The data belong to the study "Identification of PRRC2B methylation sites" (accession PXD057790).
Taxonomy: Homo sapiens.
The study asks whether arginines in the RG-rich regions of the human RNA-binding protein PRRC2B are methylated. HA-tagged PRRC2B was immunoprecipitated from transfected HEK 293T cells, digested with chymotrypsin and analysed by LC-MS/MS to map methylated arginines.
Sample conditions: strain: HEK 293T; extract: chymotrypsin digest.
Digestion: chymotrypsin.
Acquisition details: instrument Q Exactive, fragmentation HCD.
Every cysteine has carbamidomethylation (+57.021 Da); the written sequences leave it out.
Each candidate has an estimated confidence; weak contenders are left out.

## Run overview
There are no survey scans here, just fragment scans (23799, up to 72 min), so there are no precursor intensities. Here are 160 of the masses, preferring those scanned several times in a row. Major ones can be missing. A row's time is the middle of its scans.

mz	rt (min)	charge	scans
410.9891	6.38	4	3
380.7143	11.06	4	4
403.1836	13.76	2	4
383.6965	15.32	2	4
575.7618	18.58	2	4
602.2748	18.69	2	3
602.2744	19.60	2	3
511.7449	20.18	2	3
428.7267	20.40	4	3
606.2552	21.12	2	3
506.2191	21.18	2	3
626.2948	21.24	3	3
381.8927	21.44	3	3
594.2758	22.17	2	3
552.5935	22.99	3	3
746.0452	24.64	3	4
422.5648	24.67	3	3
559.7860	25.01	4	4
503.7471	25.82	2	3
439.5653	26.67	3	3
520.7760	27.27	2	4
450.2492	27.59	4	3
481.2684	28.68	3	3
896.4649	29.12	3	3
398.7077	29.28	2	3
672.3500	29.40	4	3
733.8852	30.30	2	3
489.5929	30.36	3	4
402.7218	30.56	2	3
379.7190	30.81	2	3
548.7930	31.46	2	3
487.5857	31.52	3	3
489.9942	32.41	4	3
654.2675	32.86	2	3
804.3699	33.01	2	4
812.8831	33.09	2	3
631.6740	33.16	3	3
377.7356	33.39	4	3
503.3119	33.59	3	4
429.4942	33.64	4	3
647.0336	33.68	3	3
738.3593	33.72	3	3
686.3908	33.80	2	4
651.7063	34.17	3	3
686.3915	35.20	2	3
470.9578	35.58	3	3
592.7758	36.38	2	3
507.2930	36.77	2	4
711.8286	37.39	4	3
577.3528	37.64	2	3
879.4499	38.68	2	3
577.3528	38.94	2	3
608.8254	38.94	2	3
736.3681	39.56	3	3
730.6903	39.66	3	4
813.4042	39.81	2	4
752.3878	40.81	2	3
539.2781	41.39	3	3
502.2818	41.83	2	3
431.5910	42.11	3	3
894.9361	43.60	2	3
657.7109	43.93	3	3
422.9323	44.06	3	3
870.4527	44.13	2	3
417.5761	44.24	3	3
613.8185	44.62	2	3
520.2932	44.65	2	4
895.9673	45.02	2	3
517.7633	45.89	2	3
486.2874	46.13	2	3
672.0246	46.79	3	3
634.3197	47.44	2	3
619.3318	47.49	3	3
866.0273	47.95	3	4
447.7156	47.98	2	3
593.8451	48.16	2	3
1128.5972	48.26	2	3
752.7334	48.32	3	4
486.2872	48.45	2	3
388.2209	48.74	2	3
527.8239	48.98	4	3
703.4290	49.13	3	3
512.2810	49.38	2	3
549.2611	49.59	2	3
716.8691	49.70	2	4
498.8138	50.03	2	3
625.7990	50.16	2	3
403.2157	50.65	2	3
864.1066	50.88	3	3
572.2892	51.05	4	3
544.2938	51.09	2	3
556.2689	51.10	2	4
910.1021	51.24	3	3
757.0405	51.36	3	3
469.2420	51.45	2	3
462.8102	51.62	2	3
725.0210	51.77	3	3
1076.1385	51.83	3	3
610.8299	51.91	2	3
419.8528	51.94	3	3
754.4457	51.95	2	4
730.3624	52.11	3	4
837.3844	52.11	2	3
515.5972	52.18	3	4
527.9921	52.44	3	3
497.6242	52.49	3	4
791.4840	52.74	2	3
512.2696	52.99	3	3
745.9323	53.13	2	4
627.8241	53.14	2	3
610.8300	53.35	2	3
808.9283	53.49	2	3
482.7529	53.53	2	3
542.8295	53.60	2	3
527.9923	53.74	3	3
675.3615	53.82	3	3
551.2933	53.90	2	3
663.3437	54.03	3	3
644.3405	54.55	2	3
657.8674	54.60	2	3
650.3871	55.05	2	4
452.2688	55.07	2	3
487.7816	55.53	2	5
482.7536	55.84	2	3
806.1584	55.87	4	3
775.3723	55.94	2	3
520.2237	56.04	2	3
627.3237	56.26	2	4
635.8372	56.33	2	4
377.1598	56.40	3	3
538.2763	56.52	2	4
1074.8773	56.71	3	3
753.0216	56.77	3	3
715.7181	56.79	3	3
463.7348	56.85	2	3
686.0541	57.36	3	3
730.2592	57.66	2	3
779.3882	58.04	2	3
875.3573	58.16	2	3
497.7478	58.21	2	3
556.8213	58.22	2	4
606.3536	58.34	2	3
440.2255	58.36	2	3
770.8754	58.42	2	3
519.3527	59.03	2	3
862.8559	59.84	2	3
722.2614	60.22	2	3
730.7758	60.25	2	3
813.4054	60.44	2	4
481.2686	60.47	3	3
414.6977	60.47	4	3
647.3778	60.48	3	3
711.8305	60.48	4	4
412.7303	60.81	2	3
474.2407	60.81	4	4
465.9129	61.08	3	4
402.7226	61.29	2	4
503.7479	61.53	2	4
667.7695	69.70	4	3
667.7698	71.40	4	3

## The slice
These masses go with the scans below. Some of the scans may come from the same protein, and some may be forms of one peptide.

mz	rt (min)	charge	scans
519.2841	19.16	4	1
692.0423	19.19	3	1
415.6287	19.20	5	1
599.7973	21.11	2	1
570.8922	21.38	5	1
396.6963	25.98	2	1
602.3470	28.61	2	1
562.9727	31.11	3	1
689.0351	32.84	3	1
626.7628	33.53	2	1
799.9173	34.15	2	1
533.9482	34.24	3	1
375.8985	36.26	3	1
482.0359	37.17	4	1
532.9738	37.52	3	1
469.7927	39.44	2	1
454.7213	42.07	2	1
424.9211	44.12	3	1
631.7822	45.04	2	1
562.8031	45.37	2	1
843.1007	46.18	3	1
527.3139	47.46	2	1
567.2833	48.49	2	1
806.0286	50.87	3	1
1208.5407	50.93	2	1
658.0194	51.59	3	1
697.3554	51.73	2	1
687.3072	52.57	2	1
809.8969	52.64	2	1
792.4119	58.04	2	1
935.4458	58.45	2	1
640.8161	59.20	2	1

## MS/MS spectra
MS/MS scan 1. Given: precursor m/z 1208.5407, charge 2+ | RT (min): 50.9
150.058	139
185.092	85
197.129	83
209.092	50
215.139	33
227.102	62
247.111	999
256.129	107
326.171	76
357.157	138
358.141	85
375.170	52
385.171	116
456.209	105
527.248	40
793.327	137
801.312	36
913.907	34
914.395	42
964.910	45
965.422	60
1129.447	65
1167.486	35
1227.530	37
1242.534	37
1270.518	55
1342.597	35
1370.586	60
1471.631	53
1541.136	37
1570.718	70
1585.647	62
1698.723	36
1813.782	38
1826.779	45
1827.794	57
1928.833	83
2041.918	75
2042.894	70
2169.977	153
Peak assignments:
ion	m/z
y1 +M	150.058
y2 +P	247.111
y3 +Q	375.170
b2 +IT	215.139
b11	1342.597
b12 +E	1471.631
b13 +V	1570.718
b15 +NE	1813.782
b16 +D	1928.833
b16(2+)	964.910
b17 +I	2041.918
b18 +Q	2169.977
y3-H2O	357.157
y3-NH3	358.141
y14-NH3	1698.723
b2-H2O	197.129
b3-H2O	326.171
EP-H2O internal	209.092
EP internal	227.102
Assignment: ITEPEMVFEEHEVNEDIQPM (confidence 90%)

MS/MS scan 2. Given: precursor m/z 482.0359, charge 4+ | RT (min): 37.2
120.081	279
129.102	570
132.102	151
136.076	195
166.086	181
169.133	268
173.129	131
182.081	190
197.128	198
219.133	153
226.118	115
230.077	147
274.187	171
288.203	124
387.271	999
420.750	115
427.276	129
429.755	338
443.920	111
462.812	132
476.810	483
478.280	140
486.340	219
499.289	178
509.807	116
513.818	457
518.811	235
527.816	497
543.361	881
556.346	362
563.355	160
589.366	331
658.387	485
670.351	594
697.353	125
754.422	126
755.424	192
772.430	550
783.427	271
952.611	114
Peak assignments:
ion	m/z
y1 +L	132.102
y2 +R	288.203
y3 +V	387.271
y4 +V	486.340
y5 +G	543.361
y6 +D	658.387
y7 +N	772.430
b5	556.346
b8(2+) +KSS	429.755
b9(2+) +P	478.280
b10(2+) +V	527.816
y7-H2O	754.422
b8-H2O(2+)	420.750
b10-H2O(2+)	518.811
PV-CO internal	169.133
PV internal	197.128
ND internal	230.077
Assignment: KSLQVKSSPVVNDGVVRL (confidence 99%)

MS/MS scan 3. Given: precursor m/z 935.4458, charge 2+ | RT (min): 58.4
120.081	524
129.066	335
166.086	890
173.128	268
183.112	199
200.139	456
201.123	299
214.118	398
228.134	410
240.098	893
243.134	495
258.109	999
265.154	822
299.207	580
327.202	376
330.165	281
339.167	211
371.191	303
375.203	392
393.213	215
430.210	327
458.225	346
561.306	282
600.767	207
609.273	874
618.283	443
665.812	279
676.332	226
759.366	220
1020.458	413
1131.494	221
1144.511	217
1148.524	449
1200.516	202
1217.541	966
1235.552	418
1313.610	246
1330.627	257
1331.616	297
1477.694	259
Peak assignments:
ion	m/z
y1 +F	166.086
y2 +V	265.154
y3 +Q	393.213
b3 +VGG	214.118
b4 +L	327.202
b6 +SF	561.306
b7 +D	676.332
b10 +TNE	1020.458
b11 +Q	1148.524
b12 +S	1235.552
y3-H2O	375.203
b8-H2O	759.366
b11-NH3	1131.494
b12-H2O	1217.541
b13-H2O	1330.627
b13-NH3	1331.616
a4	299.207
LS-CO internal	173.128
LS-H2O internal	183.112
QV-CO internal	200.139
LS internal	201.123
QV internal	228.134
EQ-H2O internal	240.098
LE internal	243.134
EQ internal	258.109
SLE internal	330.165
LEQ internal	371.191
EQSL internal	458.225
immonium F	120.081
Assignment: VGGLSFDTNEQSLEQVF (confidence 99%)

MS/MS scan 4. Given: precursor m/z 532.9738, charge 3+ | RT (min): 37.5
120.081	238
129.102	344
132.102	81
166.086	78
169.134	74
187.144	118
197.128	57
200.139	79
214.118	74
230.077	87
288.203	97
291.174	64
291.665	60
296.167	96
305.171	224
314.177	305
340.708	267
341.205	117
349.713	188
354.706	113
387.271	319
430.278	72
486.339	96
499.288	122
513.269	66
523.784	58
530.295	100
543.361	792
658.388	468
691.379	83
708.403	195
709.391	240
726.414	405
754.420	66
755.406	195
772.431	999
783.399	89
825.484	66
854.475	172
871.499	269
Against scan 2, the neutral mass is about 328.21 Da lighter. Recurring here: scan 2's y1, y2, y3, y4, y5, y6 and y7. Shifted by that mass, divided by the ion's charge: scan 2's b9(2+) to 314.177 (b6(2+) here).
Peak assignments:
ion	m/z
y1 +L	132.102
y2 +R	288.203
y3 +V	387.271
y4 +V	486.339
y5 +G	543.361
y6 +D	658.388
y7 +N	772.431
y8 +V	871.499
b5	530.295
b6(2+) +P	314.177
b7 +V	726.414
b8 +V	825.484
y7-H2O	754.420
y7-NH3	755.406
y8-NH3	854.475
b5-NH3	513.269
b6-H2O(2+)	305.171
b7-H2O	708.403
b7-NH3	709.391
b7-H2O(2+)	354.706
a2	200.139
PV-CO internal	169.134
PV internal	197.128
VN internal	214.118
ND internal	230.077
Assignment: QVKSSPVVNDGVVRL (confidence 99%)

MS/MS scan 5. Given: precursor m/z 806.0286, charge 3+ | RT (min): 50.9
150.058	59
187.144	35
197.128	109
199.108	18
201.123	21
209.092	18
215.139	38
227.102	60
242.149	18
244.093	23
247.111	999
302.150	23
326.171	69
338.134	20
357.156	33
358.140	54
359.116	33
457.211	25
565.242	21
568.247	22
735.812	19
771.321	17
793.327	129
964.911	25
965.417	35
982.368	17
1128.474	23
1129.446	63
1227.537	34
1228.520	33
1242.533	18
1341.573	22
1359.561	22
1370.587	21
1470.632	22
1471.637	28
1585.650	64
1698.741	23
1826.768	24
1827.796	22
The same neutral mass as scan 1, at another charge and at about the same time. The peaks in common include that scan's b2, b12, b16(2+), y1 and y2.
Peak assignments:
ion	m/z
y1 +M	150.058
y2 +P	247.111
b2 +IT	215.139
b12	1471.637
b16(2+)	964.911
y3-H2O	357.156
y3-NH3	358.140
y14-NH3	1698.741
b2-H2O	197.128
b3-H2O	326.171
a2	187.144
EP-CO internal	199.108
EP-H2O internal	209.092
EP internal	227.102
IQ internal	242.149
NE internal	244.093
PEMV internal	457.211
b16(2+) iso1	965.417
Assignment: ITEPEMVFEEHEVNEDIQPM (confidence 90%)

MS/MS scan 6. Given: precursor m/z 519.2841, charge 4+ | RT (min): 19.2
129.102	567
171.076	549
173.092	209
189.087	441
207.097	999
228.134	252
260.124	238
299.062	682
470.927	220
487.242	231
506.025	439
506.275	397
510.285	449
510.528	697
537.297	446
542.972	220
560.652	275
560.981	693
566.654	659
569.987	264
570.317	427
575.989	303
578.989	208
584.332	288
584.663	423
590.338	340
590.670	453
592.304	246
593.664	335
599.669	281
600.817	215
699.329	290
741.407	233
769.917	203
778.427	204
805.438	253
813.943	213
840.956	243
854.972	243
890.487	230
Peak assignments:
ion	m/z
y2 +TS	207.097
y12(2+)	537.297
b11(2+)	600.817
b15(2+)	778.427
b17(3+) +VA	575.989
b18(3+) +A	599.669
y2-H2O	189.087
y3-H2O	260.124
b11-NH3(2+)	592.304
b15-NH3(2+)	769.917
b17-NH3(2+)	854.972
b18-NH3(2+)	890.487
VGA internal	228.134
Assignment: QAHHAKKEAAQKVGAVAAATS (confidence 90%)

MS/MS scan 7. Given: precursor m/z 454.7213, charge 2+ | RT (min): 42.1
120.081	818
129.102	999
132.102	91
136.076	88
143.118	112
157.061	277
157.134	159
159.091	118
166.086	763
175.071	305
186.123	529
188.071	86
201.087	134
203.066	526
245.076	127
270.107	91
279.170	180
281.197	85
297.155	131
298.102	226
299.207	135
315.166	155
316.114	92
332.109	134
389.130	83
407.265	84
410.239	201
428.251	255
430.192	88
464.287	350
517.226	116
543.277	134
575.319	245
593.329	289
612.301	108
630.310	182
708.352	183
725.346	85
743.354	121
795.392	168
Peak assignments:
ion	m/z
y1 +F	166.086
y2 +L	279.170
y3 +K	407.265
y4 +G	464.287
y5 +E	593.329
y6 +D	708.352
y7 +S	795.392
b2 +[Acetyl]-AS	201.087
b3 +D	316.114
b7	743.354
y5-H2O	575.319
b3-H2O	298.102
b7-H2O	725.346
SD-CO internal	175.071
GK internal	186.123
SD internal	203.066
DE internal	245.076
EGK-H2O internal	297.155
GKL internal	299.207
EGK internal	315.166
SDE internal	332.109
SDEG internal	389.130
EGKL internal	428.251
DEGK internal	430.192
immonium F	120.081
Assignment: [Acetyl]-ASDEGKLF (confidence 99%)

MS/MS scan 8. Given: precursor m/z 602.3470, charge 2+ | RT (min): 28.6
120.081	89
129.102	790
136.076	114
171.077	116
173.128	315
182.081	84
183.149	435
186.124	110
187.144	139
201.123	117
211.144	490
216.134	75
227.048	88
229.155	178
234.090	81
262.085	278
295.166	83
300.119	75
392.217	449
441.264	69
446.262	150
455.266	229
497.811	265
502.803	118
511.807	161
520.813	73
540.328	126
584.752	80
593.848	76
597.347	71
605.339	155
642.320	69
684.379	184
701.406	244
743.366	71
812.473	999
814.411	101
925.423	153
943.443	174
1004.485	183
Peak assignments:
ion	m/z
y1 +Y	182.081
y2 +L	295.166
y3 +P	392.217
b5	540.328
b6 +G	597.347
b7 +S	684.379
b8 +K	812.473
b9(2+) +P	455.266
b10(2+) +L	511.807
b9-H2O(2+)	446.262
b10-H2O(2+)	502.803
immonium Y	136.076
Assignment: NGRIVGSKPLY (confidence 99%)

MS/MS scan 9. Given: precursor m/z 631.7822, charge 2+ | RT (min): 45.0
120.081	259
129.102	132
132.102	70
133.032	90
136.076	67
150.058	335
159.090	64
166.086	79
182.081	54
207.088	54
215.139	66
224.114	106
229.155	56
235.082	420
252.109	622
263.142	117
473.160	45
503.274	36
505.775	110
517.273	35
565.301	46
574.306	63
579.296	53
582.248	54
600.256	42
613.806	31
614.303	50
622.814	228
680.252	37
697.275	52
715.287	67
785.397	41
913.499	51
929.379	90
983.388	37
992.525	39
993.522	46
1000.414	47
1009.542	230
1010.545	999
Peak assignments:
ion	m/z
y1 +M	150.058
y2 +L	263.142
b5	600.256
b6 +D	715.287
b8 +VD	929.379
b9 +A	1000.414
b5-H2O	582.248
b6-H2O	697.275
b9-NH3	983.388
a2	215.139
Assignment: EINNEDVDALM (confidence 99%)

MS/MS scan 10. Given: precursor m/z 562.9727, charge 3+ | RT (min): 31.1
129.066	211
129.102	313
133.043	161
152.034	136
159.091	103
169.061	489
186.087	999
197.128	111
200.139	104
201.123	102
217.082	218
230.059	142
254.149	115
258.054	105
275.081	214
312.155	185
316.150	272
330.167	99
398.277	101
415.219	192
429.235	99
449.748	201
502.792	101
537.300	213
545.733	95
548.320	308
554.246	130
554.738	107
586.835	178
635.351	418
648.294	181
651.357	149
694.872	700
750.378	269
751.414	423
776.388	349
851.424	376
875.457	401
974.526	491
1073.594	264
Peak assignments:
ion	m/z
y5	648.294
y6 +K	776.388
y7 +V	875.457
y8 +V	974.526
y9 +V	1073.594
y9(2+)	537.300
y10(2+) +V	586.835
y11(2+) +E	651.357
y12(2+) +S	694.872
y13(2+) +I	751.414
b2 +GQ	186.087
y1-H2O	129.066
b2-NH3	169.061
IS internal	201.123
SE internal	217.082
ISE-H2O internal	312.155
SEV internal	316.150
ISE internal	330.167
SEVV internal	415.219
ISEV internal	429.235
Assignment: GQISEVVVVKDRETQ (confidence 99%)

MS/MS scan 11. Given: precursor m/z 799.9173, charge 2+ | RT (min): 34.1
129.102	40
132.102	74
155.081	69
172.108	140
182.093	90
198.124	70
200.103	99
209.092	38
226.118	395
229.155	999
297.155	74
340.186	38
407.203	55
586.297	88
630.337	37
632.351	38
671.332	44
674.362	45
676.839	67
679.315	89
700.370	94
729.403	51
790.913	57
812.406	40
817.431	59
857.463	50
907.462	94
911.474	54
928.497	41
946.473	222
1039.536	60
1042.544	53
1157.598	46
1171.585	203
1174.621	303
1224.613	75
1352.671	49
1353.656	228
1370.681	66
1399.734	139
Peak assignments:
ion	m/z
y1 +L	132.102
y2 +P	229.155
y6	671.332
y8 +HV	907.462
y11 +PAV	1174.621
y13 +PQ	1399.734
y13(2+)	700.370
b2 +QA	200.103
b3 +P	297.155
b9	928.497
b13	1370.681
y3-H2O	340.186
y11-NH3	1157.598
b2-H2O	182.093
b4-H2O	407.203
b7-H2O	674.362
b8-NH3	812.406
b9-NH3	911.474
b10-NH3	1039.536
b12-NH3	1224.613
b13-H2O	1352.671
b13-NH3	1353.656
b13-H2O(2+)	676.839
a2	172.108
precursor-H2O(2+)	790.913
PQ-CO internal	198.124
PQ internal	226.118
PQPAVH internal	630.337
PAVHVQ internal	632.351
Assignment: QAPQPAVHVQGQEPL (confidence 99%)

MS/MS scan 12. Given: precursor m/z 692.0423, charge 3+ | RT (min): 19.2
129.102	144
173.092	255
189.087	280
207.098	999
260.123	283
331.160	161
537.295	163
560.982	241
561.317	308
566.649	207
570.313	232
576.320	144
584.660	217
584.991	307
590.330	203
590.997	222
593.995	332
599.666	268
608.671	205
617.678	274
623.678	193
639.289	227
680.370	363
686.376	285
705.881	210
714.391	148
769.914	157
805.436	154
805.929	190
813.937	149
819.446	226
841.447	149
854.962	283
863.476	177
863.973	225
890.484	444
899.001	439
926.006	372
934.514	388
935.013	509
Peak assignments:
ion	m/z
y2 +TS	207.098
y12(2+)	537.295
b13(2+)	714.391
b17(2+)	863.476
b18(2+) +A	899.001
b19(2+) +A	934.514
y2-H2O	189.087
y3-H2O	260.123
y4-H2O	331.160
b13-NH3(2+)	705.881
b15-NH3(2+)	769.914
b16-NH3(2+)	819.446
b17-NH3(2+)	854.962
b18-NH3(2+)	890.484
b19-NH3(2+)	926.006
precursor-NH3(3+)	686.376
AT internal	173.092
b17(2+) iso1	863.973
b19(2+) iso1	935.013
Assignment: QAHHAKKEAAQKVGAVAAATS (confidence 90%)

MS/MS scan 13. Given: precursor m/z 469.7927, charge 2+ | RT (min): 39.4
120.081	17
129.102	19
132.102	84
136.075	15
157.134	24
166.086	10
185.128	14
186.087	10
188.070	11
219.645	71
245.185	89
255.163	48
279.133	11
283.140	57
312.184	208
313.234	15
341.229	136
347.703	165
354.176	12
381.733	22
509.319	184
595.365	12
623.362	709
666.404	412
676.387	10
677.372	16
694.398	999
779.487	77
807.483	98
Peak assignments:
ion	m/z
y1 +L	132.102
y2 +I	245.185
b3 +RAL	341.229
b4(2+) +P	219.645
b5 +A	509.319
b5(2+)	255.163
b6 +N	623.362
b6(2+)	312.184
b7 +A	694.398
b7(2+)	347.703
b8 +I	807.483
b7-H2O	676.387
b7-NH3	677.372
a3	313.234
a6	595.365
a7	666.404
a8	779.487
AL-CO internal	157.134
AL internal	185.128
AN internal	186.087
PAN internal	283.140
PANA internal	354.176
Assignment: RALPANAIL (confidence 99%)

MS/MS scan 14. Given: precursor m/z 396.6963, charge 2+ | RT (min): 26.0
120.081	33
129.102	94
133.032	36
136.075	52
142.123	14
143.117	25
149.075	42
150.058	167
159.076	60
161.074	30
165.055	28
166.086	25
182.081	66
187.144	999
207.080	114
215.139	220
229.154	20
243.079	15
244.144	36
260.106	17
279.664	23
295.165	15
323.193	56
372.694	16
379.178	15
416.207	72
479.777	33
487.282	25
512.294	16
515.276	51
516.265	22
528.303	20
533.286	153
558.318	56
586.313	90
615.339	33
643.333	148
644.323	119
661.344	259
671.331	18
Peak assignments:
ion	m/z
y1 +M	150.058
y2 +G	207.080
y5 +RVA	533.286
y6 +Q	661.344
b2 +MQ	260.106
b3 +R	416.207
b4 +V	515.276
b5 +A	586.313
b6 +G	643.333
y5-NH3	516.265
y6-NH3	644.323
b2-NH3	243.079
a4	487.282
a5	558.318
a6	615.339
Assignment: MQRVAGM (confidence 99%)

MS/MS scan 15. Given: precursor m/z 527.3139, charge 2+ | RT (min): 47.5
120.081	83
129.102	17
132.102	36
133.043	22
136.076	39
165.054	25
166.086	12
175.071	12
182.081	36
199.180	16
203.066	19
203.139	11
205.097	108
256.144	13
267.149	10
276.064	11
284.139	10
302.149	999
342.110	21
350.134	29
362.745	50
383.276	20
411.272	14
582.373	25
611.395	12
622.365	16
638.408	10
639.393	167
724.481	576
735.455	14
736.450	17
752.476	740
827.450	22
Peak assignments:
ion	m/z
y1 +W	205.097
y2 +P	302.149
y7	827.450
b3 +LIR	383.276
b5 +AQ	582.373
b6 +G	639.393
b7 +L	752.476
y2-H2O	284.139
b6-NH3	622.365
b7-NH3	735.455
a2	199.180
a6	611.395
a7	724.481
Assignment: LIRAQGLPW (confidence 99%)

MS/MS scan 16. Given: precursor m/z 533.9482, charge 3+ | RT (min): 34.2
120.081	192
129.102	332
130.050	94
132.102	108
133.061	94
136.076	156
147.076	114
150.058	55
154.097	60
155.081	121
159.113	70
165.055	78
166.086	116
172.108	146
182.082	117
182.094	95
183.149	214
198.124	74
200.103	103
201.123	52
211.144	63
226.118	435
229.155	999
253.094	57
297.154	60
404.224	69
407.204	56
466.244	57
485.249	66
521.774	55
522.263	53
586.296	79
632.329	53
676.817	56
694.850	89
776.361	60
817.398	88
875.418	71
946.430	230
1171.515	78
Peak assignments:
ion	m/z
y1 +L	132.102
y2 +P	229.155
b2 +QA	200.103
b3 +P	297.154
b5 +QP	522.263
y2-H2O	211.144
b2-H2O	182.094
b4-H2O	407.204
a2	172.108
Assignment: QAPQPAVHVQGQEPL isolated at M+1 (confidence 90%)

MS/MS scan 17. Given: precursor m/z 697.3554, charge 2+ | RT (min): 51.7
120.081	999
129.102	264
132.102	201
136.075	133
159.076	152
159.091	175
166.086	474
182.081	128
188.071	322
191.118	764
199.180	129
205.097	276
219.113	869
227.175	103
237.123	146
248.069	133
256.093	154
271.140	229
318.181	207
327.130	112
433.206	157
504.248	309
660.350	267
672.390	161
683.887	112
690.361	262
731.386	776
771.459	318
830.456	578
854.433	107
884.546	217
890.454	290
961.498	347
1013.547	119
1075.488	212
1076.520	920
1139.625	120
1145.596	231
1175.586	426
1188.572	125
Peak assignments:
ion	m/z
y1 +L	132.102
y5	504.248
y6 +R	660.350
y7 +A	731.386
y8 +V	830.456
y9 +M	961.498
y10 +D	1076.520
y11 +V	1175.586
b2 +AF	219.113
b3 +V	318.181
b4 +D	433.206
b8	890.454
a2	191.118
immonium F	120.081
Assignment: AFVDMVARPSMGL (confidence 99%)

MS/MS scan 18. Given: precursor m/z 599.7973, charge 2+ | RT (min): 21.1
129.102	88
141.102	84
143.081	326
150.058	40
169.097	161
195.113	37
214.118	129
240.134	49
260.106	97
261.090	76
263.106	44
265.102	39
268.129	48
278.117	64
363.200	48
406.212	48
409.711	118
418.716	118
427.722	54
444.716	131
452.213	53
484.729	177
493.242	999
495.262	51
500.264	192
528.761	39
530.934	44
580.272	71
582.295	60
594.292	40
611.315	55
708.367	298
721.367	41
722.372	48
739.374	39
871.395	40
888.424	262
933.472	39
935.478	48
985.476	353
Peak assignments:
ion	m/z
y1 +M	150.058
y2 +Q	278.117
y3 +K	406.212
y7	888.424
y7(2+)	444.716
y8 +P	985.476
y8(2+)	493.242
y9(2+) +A	528.761
b2 +AA	143.081
b3 +A	214.118
y2-H2O	260.106
y2-NH3	261.090
y7-NH3	871.395
y8-NH3(2+)	484.729
AP-CO internal	141.102
AP internal	169.097
PP internal	195.113
AAP internal	240.134
PPQE internal	452.213
PPQEQ internal	580.272
PQEQK internal	611.315
PPQEQK internal	708.367
PQEQKQ internal	739.374
Assignment: AAAPPQEQKQM (confidence 99%)

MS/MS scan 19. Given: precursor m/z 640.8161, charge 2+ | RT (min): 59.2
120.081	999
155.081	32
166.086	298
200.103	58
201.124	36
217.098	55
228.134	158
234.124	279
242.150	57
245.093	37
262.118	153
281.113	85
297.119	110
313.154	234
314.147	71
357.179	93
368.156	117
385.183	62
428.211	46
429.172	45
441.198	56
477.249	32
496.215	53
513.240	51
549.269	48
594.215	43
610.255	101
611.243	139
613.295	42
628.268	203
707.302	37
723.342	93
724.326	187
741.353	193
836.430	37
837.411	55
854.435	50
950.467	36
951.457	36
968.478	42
Peak assignments:
ion	m/z
y1 +F	166.086
y2 +F	313.154
b2 +QA	200.103
b3 +N	314.147
b4 +A	385.183
b5 +Q	513.240
b6 +D	628.268
b7 +I	741.353
b8 +I	854.435
b9 +N	968.478
b3-NH3	297.119
b4-NH3	368.156
b5-NH3	496.215
b6-H2O	610.255
b6-NH3	611.243
b7-H2O	723.342
b7-NH3	724.326
b8-H2O	836.430
b8-NH3	837.411
b9-H2O	950.467
b9-NH3	951.457
IN internal	228.134
NF-CO internal	234.124
NF internal	262.118
QDI internal	357.179
AQDI internal	428.211
NAQD internal	429.172
immonium F	120.081
Assignment: QANAQDIINFF (confidence 99%)

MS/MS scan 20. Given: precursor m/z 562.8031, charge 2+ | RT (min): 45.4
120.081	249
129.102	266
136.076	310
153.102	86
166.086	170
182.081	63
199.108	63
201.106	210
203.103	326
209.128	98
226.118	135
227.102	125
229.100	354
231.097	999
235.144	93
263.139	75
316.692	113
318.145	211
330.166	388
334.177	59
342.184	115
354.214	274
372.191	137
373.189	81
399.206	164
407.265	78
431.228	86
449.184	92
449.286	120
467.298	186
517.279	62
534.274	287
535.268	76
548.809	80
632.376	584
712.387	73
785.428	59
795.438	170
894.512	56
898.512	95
Peak assignments:
ion	m/z
y1 +F	166.086
y3 +KL	407.265
y6 +PGA	632.376
y6(2+)	316.692
y7 +Y	795.438
y8 +V	894.512
b2 +TE	231.097
b3 +V	330.166
a2	203.103
PGA internal	226.118
VY-CO internal	235.144
VY internal	263.139
YPG internal	318.145
PGAK internal	354.214
PGAKL internal	467.298
immonium F	120.081
immonium Y	136.076
Assignment: TEVYPGAKLF (confidence 99%)

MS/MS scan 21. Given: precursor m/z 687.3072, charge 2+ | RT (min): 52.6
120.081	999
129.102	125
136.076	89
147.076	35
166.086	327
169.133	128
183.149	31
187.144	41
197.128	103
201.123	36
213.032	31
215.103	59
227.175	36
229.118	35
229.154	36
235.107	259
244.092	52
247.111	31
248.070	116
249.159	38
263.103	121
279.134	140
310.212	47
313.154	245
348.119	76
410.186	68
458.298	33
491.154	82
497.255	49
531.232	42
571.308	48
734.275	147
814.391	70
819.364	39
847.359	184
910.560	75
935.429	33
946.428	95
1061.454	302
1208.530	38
Peak assignments:
ion	m/z
y1 +F	166.086
y2 +F	313.154
b2 +SC	248.070
b4 +NE	491.154
b6 +KD	734.275
b7 +I	847.359
b8 +V	946.428
b9 +D	1061.454
b9(2+)	531.232
b10 +F	1208.530
a7	819.364
DI-CO internal	201.123
VD internal	215.103
DI internal	229.118
DF-CO internal	235.107
NE internal	244.092
DF internal	263.103
immonium F	120.081
Assignment: SCNEKDIVDFF (confidence 99%)

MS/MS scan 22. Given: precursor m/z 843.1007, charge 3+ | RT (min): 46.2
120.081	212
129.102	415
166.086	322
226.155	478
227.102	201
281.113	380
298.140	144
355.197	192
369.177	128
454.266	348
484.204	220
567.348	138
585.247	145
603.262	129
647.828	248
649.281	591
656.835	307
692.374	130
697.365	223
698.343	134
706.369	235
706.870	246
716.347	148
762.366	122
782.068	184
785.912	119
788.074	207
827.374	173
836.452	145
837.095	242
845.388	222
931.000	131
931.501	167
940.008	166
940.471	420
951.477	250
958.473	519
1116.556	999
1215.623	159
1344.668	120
Peak assignments:
ion	m/z
y1 +F	166.086
y2 +D	281.113
y6	649.281
y7 +L	762.366
y10 +PEK	1116.556
y11 +V	1215.623
y12 +E	1344.668
b5	603.262
b6 +I	716.347
b7 +E	845.388
b8 +L	958.473
b11(2+) +PKE	656.835
b12(2+) +V	706.369
b16(2+)	940.008
b5-H2O	585.247
b7-H2O	827.374
b8-H2O	940.471
b11-H2O(2+)	647.828
b12-H2O(2+)	697.365
b16-H2O(2+)	931.000
b16-NH3(2+)	931.501
precursor-H2O(3+)	837.095
PK internal	226.155
PE internal	227.102
PEA internal	298.140
PKE internal	355.197
PEAA internal	369.177
PKEV internal	454.266
PEAAD internal	484.204
immonium F	120.081
b12(2+) iso1	706.870
Assignment: ESEKEIELPKEVPEKLPEAADF (confidence 99%)

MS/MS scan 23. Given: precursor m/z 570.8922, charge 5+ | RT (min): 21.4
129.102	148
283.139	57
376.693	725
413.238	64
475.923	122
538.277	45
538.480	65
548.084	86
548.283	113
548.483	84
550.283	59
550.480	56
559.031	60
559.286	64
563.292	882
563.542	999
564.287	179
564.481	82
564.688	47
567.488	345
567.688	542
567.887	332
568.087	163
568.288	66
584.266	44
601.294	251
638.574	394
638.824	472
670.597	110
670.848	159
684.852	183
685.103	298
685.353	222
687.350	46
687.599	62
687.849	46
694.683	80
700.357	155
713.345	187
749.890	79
Peak assignments:
ion	m/z
y6(2+)	376.693
y13(2+)	713.345
y25(5+)	548.084
b6	601.294
b13(3+)	475.923
b20(3+)	700.357
b3-NH3	283.139
b6-NH3	584.266
precursor-NH3(5+)	567.488
y25(5+) iso1	548.283
y25(5+) iso2	548.483
precursor-NH3(5+) iso1	567.688
precursor-NH3(5+) iso2	567.887
precursor-NH3(5+) iso3	568.087
Assignment: NGKSVDGRQIRVDQAGKSSDNRSRGY (confidence 60%)

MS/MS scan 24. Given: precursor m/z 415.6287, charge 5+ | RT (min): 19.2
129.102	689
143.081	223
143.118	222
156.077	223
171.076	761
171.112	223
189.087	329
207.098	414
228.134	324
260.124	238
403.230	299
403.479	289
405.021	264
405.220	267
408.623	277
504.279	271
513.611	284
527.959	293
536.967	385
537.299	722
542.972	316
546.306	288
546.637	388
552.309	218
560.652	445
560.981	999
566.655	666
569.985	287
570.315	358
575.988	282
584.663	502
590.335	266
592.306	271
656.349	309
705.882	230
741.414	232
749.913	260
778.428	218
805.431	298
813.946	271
Same neutral mass as scan 6, at another charge and at about the same time. Recurring here: scan 6's b15(2+), b17(3+), y2 and y12(2+).
Peak assignments:
ion	m/z
y2 +TS	207.098
y12(2+)	537.299
b15(2+)	778.428
b16(3+) +V	552.309
b17(3+) +A	575.988
y2-H2O	189.087
y3-H2O	260.124
b11-NH3(2+)	592.306
b12-NH3(2+)	656.349
b13-NH3(2+)	705.882
VGA internal	228.134
Assignment: QAHHAKKEAAQKVGAVAAATS (confidence 90%)

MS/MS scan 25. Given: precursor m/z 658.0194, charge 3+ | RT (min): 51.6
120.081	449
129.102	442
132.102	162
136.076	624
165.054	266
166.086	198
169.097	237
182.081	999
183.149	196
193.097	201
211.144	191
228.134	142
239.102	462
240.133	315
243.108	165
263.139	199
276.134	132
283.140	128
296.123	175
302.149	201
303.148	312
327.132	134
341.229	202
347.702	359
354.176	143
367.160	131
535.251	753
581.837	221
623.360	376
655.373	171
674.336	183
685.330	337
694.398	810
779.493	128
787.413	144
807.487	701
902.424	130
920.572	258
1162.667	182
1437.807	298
Against scan 13, the neutral mass is about 1033.47 Da heavier. The peaks in common include scan 13's b3, b6, b7, b7(2+) and b8.
Peak assignments:
ion	m/z
y1 +Y	182.081
y2 +G	239.102
y3 +G	296.123
y4 +A	367.160
y6 +PA	535.251
b3 +RAL	341.229
b6 +PAN	623.360
b7 +A	694.398
b7(2+)	347.702
b8 +I	807.487
b9 +L	920.572
b11 +NQ	1162.667
b11(2+)	581.837
b12(2+) +F	655.373
a8	779.493
PA internal	169.097
LP-CO internal	183.149
LP internal	211.144
LN internal	228.134
PAA internal	240.133
NQ internal	243.108
QF internal	276.134
PAN internal	283.140
PANA internal	354.176
immonium F	120.081
immonium Y	136.076
Assignment: RALPANAILNQFQPAAGGY (confidence 99%)

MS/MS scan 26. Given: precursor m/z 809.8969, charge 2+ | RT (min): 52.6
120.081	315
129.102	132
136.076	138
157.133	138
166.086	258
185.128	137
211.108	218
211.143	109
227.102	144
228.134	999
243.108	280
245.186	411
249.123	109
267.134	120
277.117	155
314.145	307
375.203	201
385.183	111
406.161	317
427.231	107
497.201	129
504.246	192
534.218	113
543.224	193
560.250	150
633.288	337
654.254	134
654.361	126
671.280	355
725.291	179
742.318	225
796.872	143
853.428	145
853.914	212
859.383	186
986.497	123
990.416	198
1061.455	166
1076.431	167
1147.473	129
Peak assignments:
ion	m/z
y2 +LL	245.186
y9	986.497
b2 +VQ	228.134
b3 +F	375.203
b4 +E	504.246
b5 +E	633.288
b7 +PE	859.383
b8 +M	990.416
b9 +A	1061.455
b2-NH3	211.108
AL-CO internal	157.133
AL internal	185.128
EP internal	227.102
NQ internal	243.108
FE-CO internal	249.123
FE internal	277.117
ANQ internal	314.145
ANQA internal	385.183
FEE internal	406.161
NQAL internal	427.231
QFEE internal	534.218
PEMAN internal	543.224
PEMANQ internal	671.280
immonium F	120.081
Assignment: VQFEEPEMANQALL (confidence 90%)

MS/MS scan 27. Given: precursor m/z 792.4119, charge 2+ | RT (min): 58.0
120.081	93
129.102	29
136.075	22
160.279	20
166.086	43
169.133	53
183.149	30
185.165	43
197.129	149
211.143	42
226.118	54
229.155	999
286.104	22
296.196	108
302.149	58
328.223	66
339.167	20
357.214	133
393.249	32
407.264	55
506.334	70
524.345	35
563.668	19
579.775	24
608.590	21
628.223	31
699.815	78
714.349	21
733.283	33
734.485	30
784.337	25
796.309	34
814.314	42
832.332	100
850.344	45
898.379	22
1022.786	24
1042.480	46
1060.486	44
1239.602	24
Peak assignments:
ion	m/z
y2 +PL	229.155
y3 +V	328.223
y5 +PV	524.345
y7 +PI	734.485
b9	850.344
b11 +PI	1060.486
y2-H2O	211.143
b3-H2O	286.104
b9-H2O	832.332
b11-H2O	1042.480
VP-CO internal	169.133
VP internal	197.129
PVV internal	296.196
PVVP internal	393.249
VPIP internal	407.264
PIPVV internal	506.334
Assignment: SSEGSDTSVPIPVVPL (confidence 90%)

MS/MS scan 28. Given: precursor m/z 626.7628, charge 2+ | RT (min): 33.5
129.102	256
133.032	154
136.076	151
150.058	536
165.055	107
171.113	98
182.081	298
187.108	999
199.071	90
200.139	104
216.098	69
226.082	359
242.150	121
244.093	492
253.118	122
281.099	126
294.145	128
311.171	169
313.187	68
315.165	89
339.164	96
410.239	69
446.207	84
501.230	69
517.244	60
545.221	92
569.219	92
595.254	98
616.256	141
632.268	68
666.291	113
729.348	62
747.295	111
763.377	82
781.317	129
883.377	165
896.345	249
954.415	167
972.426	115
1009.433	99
Peak assignments:
ion	m/z
y1 +M	150.058
y2 +M	281.099
y5 +KDA	595.254
y6 +A	666.291
y7 +D	781.317
y8 +D	896.345
y9 +I	1009.433
b2 +EN	244.093
b9	972.426
b2-H2O	226.082
b3-H2O	339.164
b5-H2O	569.219
b8-H2O	883.377
b9-H2O	954.415
a2	216.098
AK internal	200.139
DAK internal	315.165
KDAM internal	446.207
Assignment: ENIDDAKDAMM (confidence 99%)

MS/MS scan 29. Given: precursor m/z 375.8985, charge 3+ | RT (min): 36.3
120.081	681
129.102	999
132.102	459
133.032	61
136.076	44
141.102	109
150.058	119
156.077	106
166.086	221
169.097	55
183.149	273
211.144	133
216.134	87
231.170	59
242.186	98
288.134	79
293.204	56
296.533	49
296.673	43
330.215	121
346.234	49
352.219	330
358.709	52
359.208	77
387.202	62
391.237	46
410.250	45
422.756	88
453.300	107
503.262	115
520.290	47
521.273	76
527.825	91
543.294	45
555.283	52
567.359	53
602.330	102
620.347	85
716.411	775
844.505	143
Peak assignments:
ion	m/z
y1 +M	150.058
y4 +RIT	520.290
y6 +PV	716.411
y6(2+)	358.709
y7 +K	844.505
y7(2+)	422.756
y9(2+) +PL	527.825
y9(3+)	352.219
b2 +AP	169.097
y4-NH3	503.262
y5-NH3	602.330
a2	141.102
PVRIT internal	567.359
Assignment: APLKPVRITM (confidence 99%)

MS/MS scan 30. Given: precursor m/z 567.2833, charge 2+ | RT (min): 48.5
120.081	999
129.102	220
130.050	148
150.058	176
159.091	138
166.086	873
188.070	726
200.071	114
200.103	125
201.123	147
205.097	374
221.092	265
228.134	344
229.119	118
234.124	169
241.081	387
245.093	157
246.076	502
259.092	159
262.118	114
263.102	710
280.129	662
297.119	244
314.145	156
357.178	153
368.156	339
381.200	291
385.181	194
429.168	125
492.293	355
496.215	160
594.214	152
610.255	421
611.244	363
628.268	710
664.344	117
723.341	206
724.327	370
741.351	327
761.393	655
Against scan 19, the neutral mass is about 147.07 Da lighter. Shared peaks include that scan's b2, b3, b4, b6, b7 and y1.
Peak assignments:
ion	m/z
y1 +F	166.086
y2 +N	280.129
b2 +QA	200.103
b3 +N	314.145
b4 +A	385.181
b6 +QD	628.268
b7 +I	741.351
y2-H2O	262.118
y2-NH3	263.102
b3-NH3	297.119
b4-NH3	368.156
b5-NH3	496.215
b6-H2O	610.255
b6-NH3	611.244
b7-H2O	723.341
b7-NH3	724.327
DI-CO internal	201.123
IN internal	228.134
DI internal	229.119
QDI internal	357.178
immonium F	120.081
Assignment: QANAQDIINF (confidence 99%)

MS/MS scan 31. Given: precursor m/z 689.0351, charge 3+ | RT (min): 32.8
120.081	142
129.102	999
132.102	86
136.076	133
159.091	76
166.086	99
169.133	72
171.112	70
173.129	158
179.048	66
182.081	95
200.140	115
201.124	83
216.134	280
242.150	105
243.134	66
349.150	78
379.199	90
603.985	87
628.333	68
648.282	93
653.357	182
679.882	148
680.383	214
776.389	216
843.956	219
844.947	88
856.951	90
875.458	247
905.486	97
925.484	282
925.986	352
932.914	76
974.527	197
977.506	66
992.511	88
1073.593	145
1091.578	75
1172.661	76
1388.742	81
Relative to scan 10, this peptide measures about 378.19 Da heavier. Shared peaks include scan 10's y6, y7, y8 and y9.
Peak assignments:
ion	m/z
y6	776.389
y7 +V	875.458
y8 +V	974.527
y9 +V	1073.593
y10 +V	1172.661
y12 +SE	1388.742
y15(2+) +GQI	843.956
y16(2+) +Y	925.484
b2 +SK	216.134
b3 +Y	379.199
b9	992.511
b10 +V	1091.578
YGQ internal	349.150
immonium Y	136.076
y16(2+) iso1	925.986
Assignment: SKYGQISEVVVVKDRETQ (confidence 99%)

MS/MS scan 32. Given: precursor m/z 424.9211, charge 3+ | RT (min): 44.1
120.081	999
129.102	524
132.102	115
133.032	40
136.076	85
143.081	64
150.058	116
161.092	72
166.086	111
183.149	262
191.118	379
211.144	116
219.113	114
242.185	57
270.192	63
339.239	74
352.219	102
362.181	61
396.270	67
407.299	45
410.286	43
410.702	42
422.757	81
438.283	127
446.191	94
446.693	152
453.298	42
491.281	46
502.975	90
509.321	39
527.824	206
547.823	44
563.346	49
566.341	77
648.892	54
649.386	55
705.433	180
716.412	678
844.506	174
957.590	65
Relative to scan 29, this peptide measures about 147.07 Da heavier. The peaks in common include that scan's y1, y6, y7, y7(2+), y9(2+) and y9(3+).
Peak assignments:
ion	m/z
y1 +M	150.058
y6	716.412
y7 +K	844.506
y7(2+)	422.757
y8 +L	957.590
y9(2+) +P	527.824
y9(3+)	352.219
y10(2+) +A	563.346
b2 +FA	219.113
a2	191.118
PL-CO internal	183.149
PL internal	211.144
LK internal	242.185
RI internal	270.192
PLK internal	339.239
immonium F	120.081
Assignment: FAPLKPVRITM (confidence 99%)

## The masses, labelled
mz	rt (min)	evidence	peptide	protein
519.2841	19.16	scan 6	QAHHAKKEAAQKVGAVAAATS	PABPC4
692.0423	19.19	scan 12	QAHHAKKEAAQKVGAVAAATS	PABPC4
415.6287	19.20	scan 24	QAHHAKKEAAQKVGAVAAATS	PABPC4
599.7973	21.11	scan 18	AAAPPQEQKQM	PABPC4
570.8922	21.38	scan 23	NGKSVDGRQIRVDQAGKSSDNRSRGY (uncertain)	CIRBP, if the peptide is right
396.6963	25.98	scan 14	MQRVAGM	PABPC4
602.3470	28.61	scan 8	NGRIVGSKPLY	PABPC4
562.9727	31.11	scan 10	GQISEVVVVKDRETQ	CIRBP
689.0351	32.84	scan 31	SKYGQISEVVVVKDRETQ	CIRBP
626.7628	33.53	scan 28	ENIDDAKDAMM	CIRBP
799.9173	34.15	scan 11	QAPQPAVHVQGQEPL	PABPC4
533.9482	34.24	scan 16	QAPQPAVHVQGQEPL isolated at M+1	PABPC4
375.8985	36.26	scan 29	APLKPVRITM	GRSF1
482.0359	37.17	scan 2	KSLQVKSSPVVNDGVVRL	GRSF1
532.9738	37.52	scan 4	QVKSSPVVNDGVVRL	GRSF1
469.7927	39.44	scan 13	RALPANAIL	PABPC4
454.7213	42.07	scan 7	[Acetyl]-ASDEGKLF	CIRBP
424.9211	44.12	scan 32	FAPLKPVRITM	GRSF1
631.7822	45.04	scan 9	EINNEDVDALM	GRSF1
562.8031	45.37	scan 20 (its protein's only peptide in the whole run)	TEVYPGAKLF	BMS1 (rests on one peptide)
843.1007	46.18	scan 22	ESEKEIELPKEVPEKLPEAADF	GRSF1
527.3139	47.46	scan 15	LIRAQGLPW	GRSF1
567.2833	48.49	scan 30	QANAQDIINF	GRSF1
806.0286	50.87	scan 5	ITEPEMVFEEHEVNEDIQPM	GRSF1
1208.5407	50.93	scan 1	ITEPEMVFEEHEVNEDIQPM	GRSF1
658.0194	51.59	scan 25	RALPANAILNQFQPAAGGY	PABPC4
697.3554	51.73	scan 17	AFVDMVARPSMGL	SLC16A1
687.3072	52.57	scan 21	SCNEKDIVDFF	GRSF1
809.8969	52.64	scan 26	VQFEEPEMANQALL	GRSF1
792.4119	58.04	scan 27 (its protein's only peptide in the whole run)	SSEGSDTSVPIPVVPL	CHSY1 (rests on one peptide)
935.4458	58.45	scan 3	VGGLSFDTNEQSLEQVF	CIRBP
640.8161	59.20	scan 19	QANAQDIINFF	GRSF1

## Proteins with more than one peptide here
- Scans 1, 2, 4, 5, 9, 15, 19, 21, 22, 26, 29, 30 and 32: 12 peptides of G-rich sequence factor 1 (GRSF1, Q12849). These scans cover residues 151-159, 226-254, 260-270, 295-308, 350-369, 373-394 and 411-431 of its 480 residues.
- Scans 3, 7, 10, 28 and 31: 5 peptides of Cold-inducible RNA-binding protein (CIRBP, Q14011). These scans cover residues 2-44 and 55-65 of its 172 residues. Scan 23 may belong here too.
- Scans 6, 8, 11, 12, 13, 14, 16, 18, 24 and 25: 7 peptides of Polyadenylate-binding protein 4 (PABPC4, Q13310). These scans cover residues 354-364, 383-408, 540-554, 560-570 and 624-644 of its 644 residues.